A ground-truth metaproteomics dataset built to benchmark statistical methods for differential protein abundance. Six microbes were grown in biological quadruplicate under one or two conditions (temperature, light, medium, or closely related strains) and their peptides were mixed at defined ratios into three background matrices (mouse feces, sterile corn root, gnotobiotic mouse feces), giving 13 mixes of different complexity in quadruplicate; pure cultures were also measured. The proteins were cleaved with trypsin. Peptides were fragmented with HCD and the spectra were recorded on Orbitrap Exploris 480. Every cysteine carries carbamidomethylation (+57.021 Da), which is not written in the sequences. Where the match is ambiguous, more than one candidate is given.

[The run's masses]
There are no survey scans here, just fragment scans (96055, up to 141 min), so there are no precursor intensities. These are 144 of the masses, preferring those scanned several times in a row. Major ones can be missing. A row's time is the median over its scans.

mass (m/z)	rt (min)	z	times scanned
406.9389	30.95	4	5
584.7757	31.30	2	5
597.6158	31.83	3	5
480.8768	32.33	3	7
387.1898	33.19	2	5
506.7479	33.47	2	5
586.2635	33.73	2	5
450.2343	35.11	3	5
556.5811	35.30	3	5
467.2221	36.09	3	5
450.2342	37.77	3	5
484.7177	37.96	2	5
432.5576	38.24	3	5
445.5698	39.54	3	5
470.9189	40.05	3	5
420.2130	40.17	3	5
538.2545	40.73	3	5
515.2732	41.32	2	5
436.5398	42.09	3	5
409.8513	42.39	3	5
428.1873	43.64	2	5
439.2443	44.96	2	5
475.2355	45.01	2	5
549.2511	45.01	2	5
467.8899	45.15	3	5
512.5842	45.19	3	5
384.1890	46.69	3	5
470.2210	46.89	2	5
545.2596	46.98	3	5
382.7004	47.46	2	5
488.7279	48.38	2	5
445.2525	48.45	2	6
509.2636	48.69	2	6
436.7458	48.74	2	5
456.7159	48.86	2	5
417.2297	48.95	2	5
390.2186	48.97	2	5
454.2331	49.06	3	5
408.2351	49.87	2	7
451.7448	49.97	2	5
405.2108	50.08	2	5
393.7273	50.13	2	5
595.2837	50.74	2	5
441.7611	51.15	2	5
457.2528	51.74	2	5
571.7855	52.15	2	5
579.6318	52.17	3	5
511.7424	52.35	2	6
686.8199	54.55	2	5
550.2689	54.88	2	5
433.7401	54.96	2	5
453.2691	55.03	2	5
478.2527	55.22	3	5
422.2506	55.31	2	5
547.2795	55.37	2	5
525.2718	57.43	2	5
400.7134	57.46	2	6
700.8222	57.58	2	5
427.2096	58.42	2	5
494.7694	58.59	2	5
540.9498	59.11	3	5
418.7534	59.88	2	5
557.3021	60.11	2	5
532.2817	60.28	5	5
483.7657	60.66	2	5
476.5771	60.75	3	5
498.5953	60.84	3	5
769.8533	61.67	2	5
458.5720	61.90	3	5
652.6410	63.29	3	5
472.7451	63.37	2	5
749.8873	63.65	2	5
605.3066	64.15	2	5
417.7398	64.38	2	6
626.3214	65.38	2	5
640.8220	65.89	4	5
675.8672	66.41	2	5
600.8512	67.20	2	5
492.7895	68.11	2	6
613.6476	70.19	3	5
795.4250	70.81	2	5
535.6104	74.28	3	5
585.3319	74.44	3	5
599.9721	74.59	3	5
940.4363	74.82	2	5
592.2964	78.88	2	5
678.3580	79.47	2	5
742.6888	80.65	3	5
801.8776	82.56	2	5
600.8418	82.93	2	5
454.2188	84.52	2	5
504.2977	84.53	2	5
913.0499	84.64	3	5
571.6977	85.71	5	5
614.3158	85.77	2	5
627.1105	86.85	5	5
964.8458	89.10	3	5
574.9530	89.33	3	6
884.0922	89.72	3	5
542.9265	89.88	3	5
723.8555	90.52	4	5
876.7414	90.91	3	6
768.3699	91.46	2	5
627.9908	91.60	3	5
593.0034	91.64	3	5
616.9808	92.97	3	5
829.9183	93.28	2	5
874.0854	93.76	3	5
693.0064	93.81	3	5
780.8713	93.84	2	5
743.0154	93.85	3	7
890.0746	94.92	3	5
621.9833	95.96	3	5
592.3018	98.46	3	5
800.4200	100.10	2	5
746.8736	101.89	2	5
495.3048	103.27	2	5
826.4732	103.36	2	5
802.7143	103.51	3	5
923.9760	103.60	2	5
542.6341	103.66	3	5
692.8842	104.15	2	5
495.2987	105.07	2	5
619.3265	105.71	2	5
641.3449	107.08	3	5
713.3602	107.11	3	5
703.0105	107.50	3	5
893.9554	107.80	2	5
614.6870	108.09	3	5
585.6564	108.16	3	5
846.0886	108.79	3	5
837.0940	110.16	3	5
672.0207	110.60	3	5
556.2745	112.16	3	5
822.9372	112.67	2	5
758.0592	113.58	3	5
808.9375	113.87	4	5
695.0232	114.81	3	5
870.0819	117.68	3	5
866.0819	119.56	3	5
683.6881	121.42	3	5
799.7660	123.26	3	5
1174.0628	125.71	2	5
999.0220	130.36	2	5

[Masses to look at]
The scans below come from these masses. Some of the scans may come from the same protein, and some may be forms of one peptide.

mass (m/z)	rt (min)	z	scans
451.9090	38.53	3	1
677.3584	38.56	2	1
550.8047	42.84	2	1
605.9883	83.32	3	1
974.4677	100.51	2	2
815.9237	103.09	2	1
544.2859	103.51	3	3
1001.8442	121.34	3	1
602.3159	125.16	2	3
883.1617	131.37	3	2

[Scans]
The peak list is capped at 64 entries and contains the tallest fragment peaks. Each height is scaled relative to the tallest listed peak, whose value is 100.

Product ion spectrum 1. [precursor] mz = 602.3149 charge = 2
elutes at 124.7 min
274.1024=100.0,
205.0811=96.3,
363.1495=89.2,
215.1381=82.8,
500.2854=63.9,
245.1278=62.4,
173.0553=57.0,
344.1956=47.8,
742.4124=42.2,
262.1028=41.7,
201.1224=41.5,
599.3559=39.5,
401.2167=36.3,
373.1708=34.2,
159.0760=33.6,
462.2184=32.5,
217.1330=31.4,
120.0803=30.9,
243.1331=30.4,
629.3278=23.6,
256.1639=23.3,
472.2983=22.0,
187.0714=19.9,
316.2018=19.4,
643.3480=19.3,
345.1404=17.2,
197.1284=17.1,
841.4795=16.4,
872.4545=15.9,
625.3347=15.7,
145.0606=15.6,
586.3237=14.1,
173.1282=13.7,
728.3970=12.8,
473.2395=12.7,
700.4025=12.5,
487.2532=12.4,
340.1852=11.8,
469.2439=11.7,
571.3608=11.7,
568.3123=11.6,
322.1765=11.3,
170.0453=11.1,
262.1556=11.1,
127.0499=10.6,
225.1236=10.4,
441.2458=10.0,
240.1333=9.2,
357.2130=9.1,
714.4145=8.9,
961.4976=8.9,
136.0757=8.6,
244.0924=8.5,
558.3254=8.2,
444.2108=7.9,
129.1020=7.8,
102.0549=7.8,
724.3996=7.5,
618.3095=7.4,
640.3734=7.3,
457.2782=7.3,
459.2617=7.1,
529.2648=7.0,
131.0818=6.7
Identified fragments: 205.0811: y2 +DA; 262.1028: y3 +G; 363.1495: y4 +T; 462.2184: y5 +V; 618.3095: y7 +GV; 961.4976: y10 +PFV; 243.1331: b2 +EL; 340.1852: b3 +P; 487.2532: b4 +F; 586.3237: b5 +V; 643.3480: b6 +G; 742.4124: b7 +V; 841.4795: b8 +V; 187.0714: y2-H2O; 244.0924: y3-H2O; 345.1404: y4-H2O; 444.2108: y5-H2O; 225.1236: b2-H2O; 322.1765: b3-H2O; 469.2439: b4-H2O; 568.3123: b5-H2O; 625.3347: b6-H2O; 724.3996: b7-H2O; 102.0549: a1; 215.1381: a2; 459.2617: a4; 558.3254: a5; 714.4145: a7; 131.0818: int. TG-CO; 145.0606: int. GD-CO; 159.0760: int. TG; 173.0553: int. GD; 173.1282: int. VT-CO; 201.1224: int. VT; 217.1330: int. PF-CO; 245.1278: int. PF; 256.1639: int. VGV; 274.1024: int. TGD; 344.1956: int. PFV; 357.2130: int. GVVT; 373.1708: int. VTGD; 401.2167: int. PFVG; 457.2782: int. LPFV; 500.2854: int. PFVGV; 599.3559: int. PFVGVV; 120.0803: imm(F)
Plausible peptides:
#1 ELPFVGVVTGDA: 99%

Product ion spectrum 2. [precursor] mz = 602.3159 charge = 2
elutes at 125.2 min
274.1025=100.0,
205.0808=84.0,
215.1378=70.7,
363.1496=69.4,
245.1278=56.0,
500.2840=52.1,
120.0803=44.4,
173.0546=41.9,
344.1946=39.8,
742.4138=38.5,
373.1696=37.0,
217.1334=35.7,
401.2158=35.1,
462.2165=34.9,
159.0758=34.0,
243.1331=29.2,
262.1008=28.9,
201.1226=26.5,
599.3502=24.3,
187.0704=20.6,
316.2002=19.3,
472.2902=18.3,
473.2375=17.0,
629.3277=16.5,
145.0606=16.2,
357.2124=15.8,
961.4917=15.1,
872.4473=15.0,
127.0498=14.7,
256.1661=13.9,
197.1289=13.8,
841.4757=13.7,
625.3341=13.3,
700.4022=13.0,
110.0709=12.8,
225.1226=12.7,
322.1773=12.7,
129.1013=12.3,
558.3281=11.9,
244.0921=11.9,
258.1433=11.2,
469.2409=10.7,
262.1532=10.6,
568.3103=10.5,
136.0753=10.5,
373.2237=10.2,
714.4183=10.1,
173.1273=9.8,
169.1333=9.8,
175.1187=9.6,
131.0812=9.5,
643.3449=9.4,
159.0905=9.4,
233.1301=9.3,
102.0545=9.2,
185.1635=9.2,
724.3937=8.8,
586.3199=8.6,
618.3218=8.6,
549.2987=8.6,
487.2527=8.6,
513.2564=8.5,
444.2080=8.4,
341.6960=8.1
Same precursor as scan 1 and at about the same time. Recurring here: scan 1's b6, b7, b8, y2, y3, y4, y5 and y10.
Identified fragments: 205.0808: y2 +DA; 262.1008: y3 +G; 363.1496: y4 +T; 462.2165: y5 +V; 961.4917: y10; 243.1331: b2 +EL; 487.2527: b4 +PF; 586.3199: b5 +V; 643.3449: b6 +G; 742.4138: b7 +V; 841.4757: b8 +V; 187.0704: y2-H2O; 244.0921: y3-H2O; 444.2080: y5-H2O; 225.1226: b2-H2O; 322.1773: b3-H2O; 469.2409: b4-H2O; 568.3103: b5-H2O; 625.3341: b6-H2O; 724.3937: b7-H2O; 102.0545: a1; 215.1378: a2; 558.3281: a5; 714.4183: a7; 131.0812: int. TG-CO; 145.0606: int. GD-CO; 159.0758: int. TG; 173.0546: int. GD; 173.1273: int. VT-CO; 201.1226: int. VT; 217.1334: int. PF-CO; 245.1278: int. PF; 256.1661: int. VGV; 258.1433: int. VTG; 274.1025: int. TGD; 344.1946: int. PFV; 357.2124: int. GVVT; 373.1696: int. VTGD; 401.2158: int. PFVG; 500.2840: int. PFVGV; 599.3502: int. PFVGVV; 120.0803: imm(F)
Plausible peptides:
#1 ELPFVGVVTGDA: 99%

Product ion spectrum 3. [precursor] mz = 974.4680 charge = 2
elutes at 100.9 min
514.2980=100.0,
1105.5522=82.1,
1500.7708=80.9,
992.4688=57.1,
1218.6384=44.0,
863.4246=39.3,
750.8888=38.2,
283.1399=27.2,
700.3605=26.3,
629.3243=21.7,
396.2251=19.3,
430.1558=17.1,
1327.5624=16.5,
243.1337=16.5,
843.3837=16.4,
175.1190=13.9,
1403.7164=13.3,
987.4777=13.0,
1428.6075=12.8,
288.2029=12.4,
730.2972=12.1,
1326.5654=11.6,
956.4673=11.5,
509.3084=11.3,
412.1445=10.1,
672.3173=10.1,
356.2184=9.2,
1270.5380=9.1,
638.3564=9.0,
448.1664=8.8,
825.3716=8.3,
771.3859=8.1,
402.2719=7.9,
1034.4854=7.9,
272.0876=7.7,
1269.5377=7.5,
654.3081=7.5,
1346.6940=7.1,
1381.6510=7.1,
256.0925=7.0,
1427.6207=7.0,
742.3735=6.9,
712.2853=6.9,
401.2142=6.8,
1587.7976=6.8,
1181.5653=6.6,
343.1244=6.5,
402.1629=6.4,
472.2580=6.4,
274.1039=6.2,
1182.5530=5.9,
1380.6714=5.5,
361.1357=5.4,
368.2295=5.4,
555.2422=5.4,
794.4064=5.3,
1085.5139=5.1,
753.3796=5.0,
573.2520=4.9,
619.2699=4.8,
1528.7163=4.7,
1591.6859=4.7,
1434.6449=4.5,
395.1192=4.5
Identified fragments: 175.1190: y1 +R; 288.2029: y2 +L; 514.2980: y4 +PE; 629.3243: y5 +D; 700.3605: y6 +A; 863.4246: y7 +Y; 992.4688: y8 +E; 1105.5522: y9 +I; 1218.6384: y10 +I; 1346.6940: y11 +Q; 1403.7164: y12 +G; 1500.7708: y13 +P; 750.8888: y13^2; 1587.7976: y14 +S; 794.4064: y14^2; 274.1039: b3 +ASD; 361.1357: b4 +S; 448.1664: b5 +S; 730.2972: b8 +PGQ; 843.3837: b9 +I; 956.4673: b10 +I; 1085.5139: b11 +E; 1434.6449: b14 +YAD; 742.3735: y13-NH3^2; 256.0925: b3-H2O; 343.1244: b4-H2O; 430.1558: b5-H2O; 712.2853: b8-H2O; 825.3716: b9-H2O; 243.1337: int. IE; 283.1399: int. PGQ; 356.2184: int. IIE; 396.2251: int. PGQI; 509.3084: int. PGQII
Plausible peptides:
#1 ASDSSPGQIIEYADPELR: 99%

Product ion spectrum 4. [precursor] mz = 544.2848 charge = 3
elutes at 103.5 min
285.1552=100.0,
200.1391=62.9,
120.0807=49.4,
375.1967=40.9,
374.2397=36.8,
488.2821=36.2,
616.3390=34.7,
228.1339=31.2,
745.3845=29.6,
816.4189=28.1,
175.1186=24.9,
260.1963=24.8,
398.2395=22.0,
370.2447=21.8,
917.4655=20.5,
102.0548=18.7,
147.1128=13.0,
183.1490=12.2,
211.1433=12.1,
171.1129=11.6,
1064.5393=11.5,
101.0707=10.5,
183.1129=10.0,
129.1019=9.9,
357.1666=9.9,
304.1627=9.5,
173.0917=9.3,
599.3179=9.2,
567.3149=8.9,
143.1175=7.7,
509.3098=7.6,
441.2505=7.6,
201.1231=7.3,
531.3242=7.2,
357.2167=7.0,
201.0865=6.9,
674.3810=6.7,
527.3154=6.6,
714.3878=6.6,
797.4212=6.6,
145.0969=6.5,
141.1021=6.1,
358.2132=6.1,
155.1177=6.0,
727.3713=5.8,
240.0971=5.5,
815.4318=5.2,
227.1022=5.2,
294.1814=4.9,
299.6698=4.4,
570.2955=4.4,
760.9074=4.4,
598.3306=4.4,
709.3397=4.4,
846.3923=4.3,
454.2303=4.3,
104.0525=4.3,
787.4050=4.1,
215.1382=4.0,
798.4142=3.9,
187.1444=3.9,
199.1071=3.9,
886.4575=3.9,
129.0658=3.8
Identified fragments: 175.1186: y1 +R; 304.1627: y2 +E; 375.1967: y3 +A; 488.2821: y4 +I; 616.3390: y5 +Q; 745.3845: y6 +E; 816.4189: y7 +A; 917.4655: y8 +T; 1064.5393: y9 +F; 228.1339: b2 +NI; 454.2303: b4 +EP; 567.3149: b5 +L; 714.3878: b6 +F; 815.4318: b7 +T; 886.4575: b8 +A; 598.3306: y5-H2O; 599.3179: y5-NH3; 299.6698: y5-H2O^2; 727.3713: y6-H2O; 797.4212: b7-H2O; 798.4142: b7-NH3; 200.1391: a2; 145.0969: int. TA-CO; 173.0917: int. TA; 183.1490: int. PL-CO; 199.1071: int. EP-CO; 201.0865: int. AE; 211.1433: int. PL; 227.1022: int. EP; 358.2132: int. PLF; 101.0707: imm(Q); 102.0548: imm(E); 120.0807: imm(F)
Plausible peptides:
#1 NIEPLFTAEQIAER: 99%

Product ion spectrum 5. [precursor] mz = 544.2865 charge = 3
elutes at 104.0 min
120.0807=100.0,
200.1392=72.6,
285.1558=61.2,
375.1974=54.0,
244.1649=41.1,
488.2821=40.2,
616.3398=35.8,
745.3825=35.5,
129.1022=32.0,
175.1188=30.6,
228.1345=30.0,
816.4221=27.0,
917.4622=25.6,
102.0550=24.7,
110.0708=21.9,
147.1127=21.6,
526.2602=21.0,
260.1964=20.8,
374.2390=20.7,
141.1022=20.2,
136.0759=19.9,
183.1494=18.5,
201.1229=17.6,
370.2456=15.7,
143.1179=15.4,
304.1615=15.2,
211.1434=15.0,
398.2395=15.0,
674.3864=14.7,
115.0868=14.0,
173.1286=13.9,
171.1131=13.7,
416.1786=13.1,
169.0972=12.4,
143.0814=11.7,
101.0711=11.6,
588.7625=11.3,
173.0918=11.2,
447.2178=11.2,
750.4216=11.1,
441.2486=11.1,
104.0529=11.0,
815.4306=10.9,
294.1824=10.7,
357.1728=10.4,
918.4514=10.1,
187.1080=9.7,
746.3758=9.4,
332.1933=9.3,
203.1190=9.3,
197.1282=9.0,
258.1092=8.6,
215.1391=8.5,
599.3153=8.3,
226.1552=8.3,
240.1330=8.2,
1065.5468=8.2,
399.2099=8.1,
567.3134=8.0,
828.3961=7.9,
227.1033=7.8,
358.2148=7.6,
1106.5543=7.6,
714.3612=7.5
The same precursor as scan 4 and at about the same time. The peaks in common include scan 4's y1, y2, y3, y4, y5, y6, y7 and y8.
Identified fragments: 175.1188: y1 +R; 304.1615: y2 +E; 375.1974: y3 +A; 488.2821: y4 +I; 616.3398: y5 +Q; 745.3825: y6 +E; 816.4221: y7 +A; 917.4622: y8 +T; 228.1345: b2 +NI; 357.1728: b3 +E; 567.3134: b5 +PL; 815.4306: b7 +FT; 599.3153: y5-NH3; 200.1392: a2; 173.0918: int. TA; 183.1494: int. PL-CO; 211.1434: int. PL; 227.1033: int. EP; 258.1092: int. EQ; 358.2148: int. PLF; 101.0711: imm(Q); 102.0550: imm(E); 120.0807: imm(F)
Plausible peptides:
#1 NIEPLFTAEQIAER: 99%

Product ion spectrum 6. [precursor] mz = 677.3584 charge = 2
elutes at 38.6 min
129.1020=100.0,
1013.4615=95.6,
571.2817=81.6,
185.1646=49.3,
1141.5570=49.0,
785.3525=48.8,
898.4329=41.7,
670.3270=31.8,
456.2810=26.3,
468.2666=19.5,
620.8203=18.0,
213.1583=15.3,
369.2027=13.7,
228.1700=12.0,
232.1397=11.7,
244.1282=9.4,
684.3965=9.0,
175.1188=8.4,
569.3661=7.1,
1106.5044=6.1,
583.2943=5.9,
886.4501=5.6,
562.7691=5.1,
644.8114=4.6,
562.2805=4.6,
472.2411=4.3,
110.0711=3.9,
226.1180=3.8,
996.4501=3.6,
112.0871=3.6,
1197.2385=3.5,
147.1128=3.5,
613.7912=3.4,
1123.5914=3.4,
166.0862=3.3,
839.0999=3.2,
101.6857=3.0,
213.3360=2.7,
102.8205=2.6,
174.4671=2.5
Identified fragments: 175.1188: y1 +R; 232.1397: y2 +G; 369.2027: y3 +H; 468.2666: y4 +V; 583.2943: y5 +D; 670.3270: y6 +S; 785.3525: y7 +D; 898.4329: y8 +I; 1013.4615: y9 +D; 1141.5570: y10 +K; 571.2817: y10^2; 620.8203: y11^2 +V; 213.1583: b2 +IV; 456.2810: b4 +KD; 569.3661: b5 +I; 684.3965: b6 +D; 886.4501: b8 +SD; 562.2805: y10-H2O^2; 562.7691: y10-NH3^2; 185.1646: a2; 228.1700: int. VK; 244.1282: int. KD; 472.2411: int. KDID; 110.0711: imm(H); 112.0871: imm(R-NH3)
Plausible peptides:
#1 IVKDIDSDVHGR: 99%

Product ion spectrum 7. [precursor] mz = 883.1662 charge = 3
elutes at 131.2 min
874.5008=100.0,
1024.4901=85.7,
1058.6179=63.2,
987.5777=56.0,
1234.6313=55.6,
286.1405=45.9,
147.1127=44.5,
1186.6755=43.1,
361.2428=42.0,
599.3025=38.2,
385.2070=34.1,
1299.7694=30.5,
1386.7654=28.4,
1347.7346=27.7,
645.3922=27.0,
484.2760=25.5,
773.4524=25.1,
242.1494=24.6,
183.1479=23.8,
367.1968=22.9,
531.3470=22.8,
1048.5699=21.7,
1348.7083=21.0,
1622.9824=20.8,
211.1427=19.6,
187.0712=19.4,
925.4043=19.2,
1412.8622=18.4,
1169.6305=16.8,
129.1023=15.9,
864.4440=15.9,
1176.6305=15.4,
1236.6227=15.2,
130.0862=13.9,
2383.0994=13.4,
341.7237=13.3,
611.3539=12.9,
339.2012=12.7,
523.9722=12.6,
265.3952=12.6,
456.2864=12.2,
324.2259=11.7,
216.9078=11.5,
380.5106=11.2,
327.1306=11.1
Identified fragments: no assignments
Plausible peptides: no confident match

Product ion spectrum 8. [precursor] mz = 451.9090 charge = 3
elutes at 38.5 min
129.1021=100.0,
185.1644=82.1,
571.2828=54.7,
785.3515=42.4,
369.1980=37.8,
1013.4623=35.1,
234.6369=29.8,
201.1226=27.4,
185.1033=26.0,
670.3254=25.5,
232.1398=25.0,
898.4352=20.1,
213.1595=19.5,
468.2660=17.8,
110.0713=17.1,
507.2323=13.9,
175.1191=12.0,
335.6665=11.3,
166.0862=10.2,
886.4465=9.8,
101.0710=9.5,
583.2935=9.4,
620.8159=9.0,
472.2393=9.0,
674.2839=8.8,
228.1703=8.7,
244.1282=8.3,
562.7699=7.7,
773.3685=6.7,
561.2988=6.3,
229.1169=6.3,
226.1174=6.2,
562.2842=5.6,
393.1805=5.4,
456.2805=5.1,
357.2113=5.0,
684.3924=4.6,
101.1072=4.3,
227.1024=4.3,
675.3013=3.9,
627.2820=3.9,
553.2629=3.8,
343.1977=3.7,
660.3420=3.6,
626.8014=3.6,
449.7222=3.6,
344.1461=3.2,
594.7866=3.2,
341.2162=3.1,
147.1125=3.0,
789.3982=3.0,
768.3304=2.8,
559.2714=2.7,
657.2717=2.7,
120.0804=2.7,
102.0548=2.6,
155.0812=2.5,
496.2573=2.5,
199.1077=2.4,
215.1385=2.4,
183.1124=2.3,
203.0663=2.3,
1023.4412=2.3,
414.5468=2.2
The same neutral mass as scan 6, in a different charge state and at about the same time. Recurring here: that scan's y4, y5, y6, y7, y8, y9, y10^2 and y11^2.
Identified fragments: 175.1191: y1 +R; 232.1398: y2 +G; 369.1980: y3 +H; 185.1033: y3^2; 468.2660: y4 +V; 234.6369: y4^2; 583.2935: y5 +D; 670.3254: y6 +S; 335.6665: y6^2; 785.3515: y7 +D; 393.1805: y7^2; 898.4352: y8 +I; 449.7222: y8^2; 1013.4623: y9 +D; 507.2323: y9^2; 571.2828: y10^2 +K; 620.8159: y11^2 +V; 213.1595: b2 +IV; 456.2805: b4 +KD; 684.3924: b6 +ID; 886.4465: b8 +SD; 768.3304: y7-NH3; 562.7699: y10-NH3^2; 185.1644: a2; 201.1226: int. DI-CO; 203.0663: int. DS; 228.1703: int. VK; 229.1169: int. DI; 244.1282: int. KD; 343.1977: int. VKD; 344.1461: int. DID; 357.2113: int. KDI; 472.2393: int. KDID; 101.1072: imm(K); 110.0713: imm(H)
Plausible peptides:
#1 IVKDIDSDVHGR: 99%

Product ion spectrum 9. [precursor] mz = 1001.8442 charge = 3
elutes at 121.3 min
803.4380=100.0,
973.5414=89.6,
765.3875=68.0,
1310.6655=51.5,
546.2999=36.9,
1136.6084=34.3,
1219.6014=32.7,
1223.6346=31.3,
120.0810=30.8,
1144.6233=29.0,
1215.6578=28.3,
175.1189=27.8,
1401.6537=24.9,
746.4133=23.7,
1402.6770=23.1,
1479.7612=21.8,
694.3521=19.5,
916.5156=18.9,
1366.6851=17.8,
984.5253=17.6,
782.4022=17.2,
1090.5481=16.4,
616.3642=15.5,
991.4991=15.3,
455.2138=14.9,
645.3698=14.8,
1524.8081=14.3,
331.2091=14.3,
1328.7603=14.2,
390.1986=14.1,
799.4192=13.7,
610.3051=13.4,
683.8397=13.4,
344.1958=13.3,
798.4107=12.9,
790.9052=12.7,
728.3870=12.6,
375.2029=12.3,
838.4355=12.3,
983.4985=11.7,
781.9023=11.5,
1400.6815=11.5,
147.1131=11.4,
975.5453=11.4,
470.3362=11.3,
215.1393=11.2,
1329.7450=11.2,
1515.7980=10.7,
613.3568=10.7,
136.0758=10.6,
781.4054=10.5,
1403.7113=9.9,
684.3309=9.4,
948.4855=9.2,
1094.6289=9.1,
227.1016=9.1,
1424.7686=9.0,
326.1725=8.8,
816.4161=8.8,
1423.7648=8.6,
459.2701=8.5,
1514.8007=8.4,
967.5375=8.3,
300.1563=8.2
Identified fragments: 175.1189: y1 +R; 331.2091: y3 +GV; 459.2701: y4 +Q; 546.2999: y5 +S; 645.3698: y6 +V; 746.4133: y7 +T; 803.4380: y8 +G; 916.5156: y9 +I; 973.5414: y10 +G; 1136.6084: y11 +Y; 1223.6346: y12 +S; 1310.6655: y13 +S; 1423.7648: y14 +L; 1524.8081: y15 +T; 694.3521: b7; 765.3875: b8 +A; 991.4991: b10 +PE; 1090.5481: b11 +V; 1219.6014: b12 +E; 610.3051: b12^2; 1366.6851: b13 +F; 683.8397: b13^2; 1479.7612: b14 +I; 790.9052: b15^2 +T; 948.4855: y18-H2O^2; 781.9023: b15-H2O^2; 838.4355: b16-H2O^2; 215.1393: int. IT; 227.1016: int. PE; 326.1725: int. PEV; 455.2138: int. PEVE; 120.0810: imm(F); 136.0758: imm(Y); 782.4022: b15-H2O^2 M+1; 1424.7686: y14 M+1
Plausible peptides:
#1 ALHDSGLAPEVEFITLSSYGIGTVSQGVR: 90%

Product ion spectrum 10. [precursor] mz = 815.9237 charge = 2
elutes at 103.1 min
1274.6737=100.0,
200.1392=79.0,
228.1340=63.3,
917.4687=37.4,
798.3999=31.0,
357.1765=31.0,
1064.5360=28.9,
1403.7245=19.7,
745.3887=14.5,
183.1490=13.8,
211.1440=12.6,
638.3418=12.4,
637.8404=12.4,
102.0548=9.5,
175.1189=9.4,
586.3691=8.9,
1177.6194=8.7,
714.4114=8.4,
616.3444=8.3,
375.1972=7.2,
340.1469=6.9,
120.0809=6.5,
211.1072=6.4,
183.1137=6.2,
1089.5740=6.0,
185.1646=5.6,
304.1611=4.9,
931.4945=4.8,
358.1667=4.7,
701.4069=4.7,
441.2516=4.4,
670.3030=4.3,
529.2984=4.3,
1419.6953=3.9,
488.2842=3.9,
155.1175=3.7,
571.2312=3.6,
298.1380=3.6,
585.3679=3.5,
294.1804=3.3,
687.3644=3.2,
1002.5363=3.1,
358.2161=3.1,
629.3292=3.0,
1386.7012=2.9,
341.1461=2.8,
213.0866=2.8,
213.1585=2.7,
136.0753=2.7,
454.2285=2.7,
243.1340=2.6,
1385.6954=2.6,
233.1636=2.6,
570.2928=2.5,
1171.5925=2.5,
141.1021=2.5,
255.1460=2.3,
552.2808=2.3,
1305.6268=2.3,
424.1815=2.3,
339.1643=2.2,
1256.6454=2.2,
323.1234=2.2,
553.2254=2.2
The same neutral mass as scan 4, at another charge and at about the same time. Recurring here: that scan's y1, y2, y3, y4, y5, y6, y8 and y9.
Identified fragments: 175.1189: y1 +R; 304.1611: y2 +E; 375.1972: y3 +A; 488.2842: y4 +I; 616.3444: y5 +Q; 745.3887: y6 +E; 917.4687: y8 +TA; 1064.5360: y9 +F; 1177.6194: y10 +L; 1274.6737: y11 +P; 637.8404: y11^2; 1403.7245: y12 +E; 228.1340: b2 +NI; 357.1765: b3 +E; 454.2285: b4 +P; 1256.6454: b11; 629.3292: y11-NH3^2; 1385.6954: y12-H2O; 1386.7012: y12-NH3; 211.1072: b2-NH3; 339.1643: b3-H2O; 340.1469: b3-NH3; 798.3999: b7-NH3; 200.1392: a2; 183.1490: int. PL-CO; 211.1440: int. PL; 243.1340: int. IE; 102.0548: imm(E); 120.0809: imm(F); 638.3418: y11^2 M+1
Plausible peptides:
#1 NIEPLFTAEQIAER: 99%

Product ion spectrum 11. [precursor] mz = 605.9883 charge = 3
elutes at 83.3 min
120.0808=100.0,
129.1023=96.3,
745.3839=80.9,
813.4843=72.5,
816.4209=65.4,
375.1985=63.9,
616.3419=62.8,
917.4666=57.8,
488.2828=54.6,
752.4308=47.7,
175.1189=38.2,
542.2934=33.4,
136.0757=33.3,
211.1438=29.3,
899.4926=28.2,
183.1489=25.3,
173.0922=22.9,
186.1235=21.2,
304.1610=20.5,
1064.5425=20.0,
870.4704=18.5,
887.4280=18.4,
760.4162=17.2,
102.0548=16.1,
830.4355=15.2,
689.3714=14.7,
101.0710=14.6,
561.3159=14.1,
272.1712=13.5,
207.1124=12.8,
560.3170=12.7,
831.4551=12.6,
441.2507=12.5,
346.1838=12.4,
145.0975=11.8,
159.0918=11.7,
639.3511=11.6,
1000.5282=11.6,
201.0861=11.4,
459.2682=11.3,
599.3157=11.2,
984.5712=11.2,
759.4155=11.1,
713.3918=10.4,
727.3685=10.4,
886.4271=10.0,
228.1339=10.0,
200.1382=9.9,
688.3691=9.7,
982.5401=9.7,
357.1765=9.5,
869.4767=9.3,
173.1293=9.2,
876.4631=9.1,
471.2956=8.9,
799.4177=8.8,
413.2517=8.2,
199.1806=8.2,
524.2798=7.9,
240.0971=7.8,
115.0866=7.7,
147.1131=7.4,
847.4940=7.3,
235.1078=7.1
Against scan 5, the neutral mass is about 185.11 Da heavier. The peaks in common include that scan's y1, y2, y3, y4, y5, y6, y7 and y8. Moved by the same mass: that scan's b5 to 752.4308 (b7 here).
Identified fragments: 175.1189: y1 +R; 304.1610: y2 +E; 375.1985: y3 +A; 488.2828: y4 +I; 616.3419: y5 +Q; 745.3839: y6 +E; 816.4209: y7 +A; 917.4666: y8 +T; 1064.5425: y9 +F; 186.1235: b2 +GK; 413.2517: b4 +NI; 542.2934: b5 +E; 639.3511: b6 +P; 752.4308: b7 +L; 899.4926: b8 +F; 599.3157: y5-NH3; 727.3685: y6-H2O; 524.2798: b5-H2O; 441.2507: b8-H2O^2; 982.5401: b9-H2O; 272.1712: a3; 145.0975: int. TA-CO; 173.0922: int. TA; 183.1489: int. PL-CO; 200.1382: int. NI-CO; 201.0861: int. AE; 211.1438: int. PL; 228.1339: int. NI; 357.1765: int. NIE; 101.0710: imm(Q); 102.0548: imm(E); 120.0808: imm(F)
Plausible peptides:
#1 GKNIEPLFTAEQIAER: 99%
Further peaks fit a co-eluting peptide: VKPDASSIALAAQTLGNR (3+), giving 346.1838: y3; 459.2682: y4; 560.3170: y5; 688.3691: y6; 759.4155: y7; 869.4767: b9

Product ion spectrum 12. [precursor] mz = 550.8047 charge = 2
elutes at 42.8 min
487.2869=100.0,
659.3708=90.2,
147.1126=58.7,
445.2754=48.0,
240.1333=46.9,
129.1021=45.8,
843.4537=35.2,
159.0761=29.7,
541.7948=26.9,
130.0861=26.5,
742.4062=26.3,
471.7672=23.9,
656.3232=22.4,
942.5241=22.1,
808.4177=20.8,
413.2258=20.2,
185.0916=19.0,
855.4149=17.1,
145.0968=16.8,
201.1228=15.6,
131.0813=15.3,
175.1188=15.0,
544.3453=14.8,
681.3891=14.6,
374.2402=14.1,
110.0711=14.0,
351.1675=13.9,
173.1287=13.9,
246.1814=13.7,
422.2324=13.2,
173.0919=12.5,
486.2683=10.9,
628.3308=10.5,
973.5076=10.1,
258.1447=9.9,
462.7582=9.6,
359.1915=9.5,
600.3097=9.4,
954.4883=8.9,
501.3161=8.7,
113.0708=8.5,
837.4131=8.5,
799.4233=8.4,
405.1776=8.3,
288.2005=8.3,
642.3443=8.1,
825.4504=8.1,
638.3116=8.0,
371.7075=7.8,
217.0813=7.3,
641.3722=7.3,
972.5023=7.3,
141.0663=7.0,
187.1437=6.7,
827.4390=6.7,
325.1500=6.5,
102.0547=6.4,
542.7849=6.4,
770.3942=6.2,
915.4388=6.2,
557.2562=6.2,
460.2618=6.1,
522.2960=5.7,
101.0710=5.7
Identified fragments: 147.1126: y1 +K; 246.1814: y2 +V; 374.2402: y3 +Q; 445.2754: y4 +A; 544.3453: y5 +V; 659.3708: y6 +D; 557.2562: b6; 656.3232: b7 +V; 855.4149: b9 +AQ; 954.4883: b10 +V; 129.1021: y1-H2O; 130.0861: y1-NH3; 642.3443: y6-NH3; 638.3116: b7-H2O; 837.4131: b9-H2O; 101.0710: a2; 628.3308: a7; 541.7948: parent-H2O^2; 102.0547: imm(E)
Plausible peptides:
#1 AGLAEDVAQVK: 90%

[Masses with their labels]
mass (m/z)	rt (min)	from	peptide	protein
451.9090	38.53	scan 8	IVKDIDSDVHGR	hprT
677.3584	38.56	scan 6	IVKDIDSDVHGR	hprT
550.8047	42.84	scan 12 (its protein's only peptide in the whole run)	AGLAEDVAQVK	Thiamine pyrimidine synthase (A0A179BUW8) (rests on one peptide)
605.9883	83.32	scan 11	GKNIEPLFTAEQIAER	hprT
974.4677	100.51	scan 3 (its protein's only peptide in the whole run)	ASDSSPGQIIEYADPELR	Uncharacterized protein (Q1M6C0) (rests on one peptide)
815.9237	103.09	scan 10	NIEPLFTAEQIAER	hprT
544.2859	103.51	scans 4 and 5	NIEPLFTAEQIAER	hprT
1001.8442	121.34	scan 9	ALHDSGLAPEVEFITLSSYGIGTVSQGVR	hprT
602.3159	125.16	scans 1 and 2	ELPFVGVVTGDA	hprT
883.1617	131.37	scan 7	not assigned	-

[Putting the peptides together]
- Scans 1, 2, 4, 5, 6, 8, 9, 10 and 11: 5 peptides of Hypoxanthine phosphoribosyltransferase (hprT, Q1MB68, Rhizobium johnstonii). These scans cover residues 6-21, 56-96 and 169-180 of its 180 residues.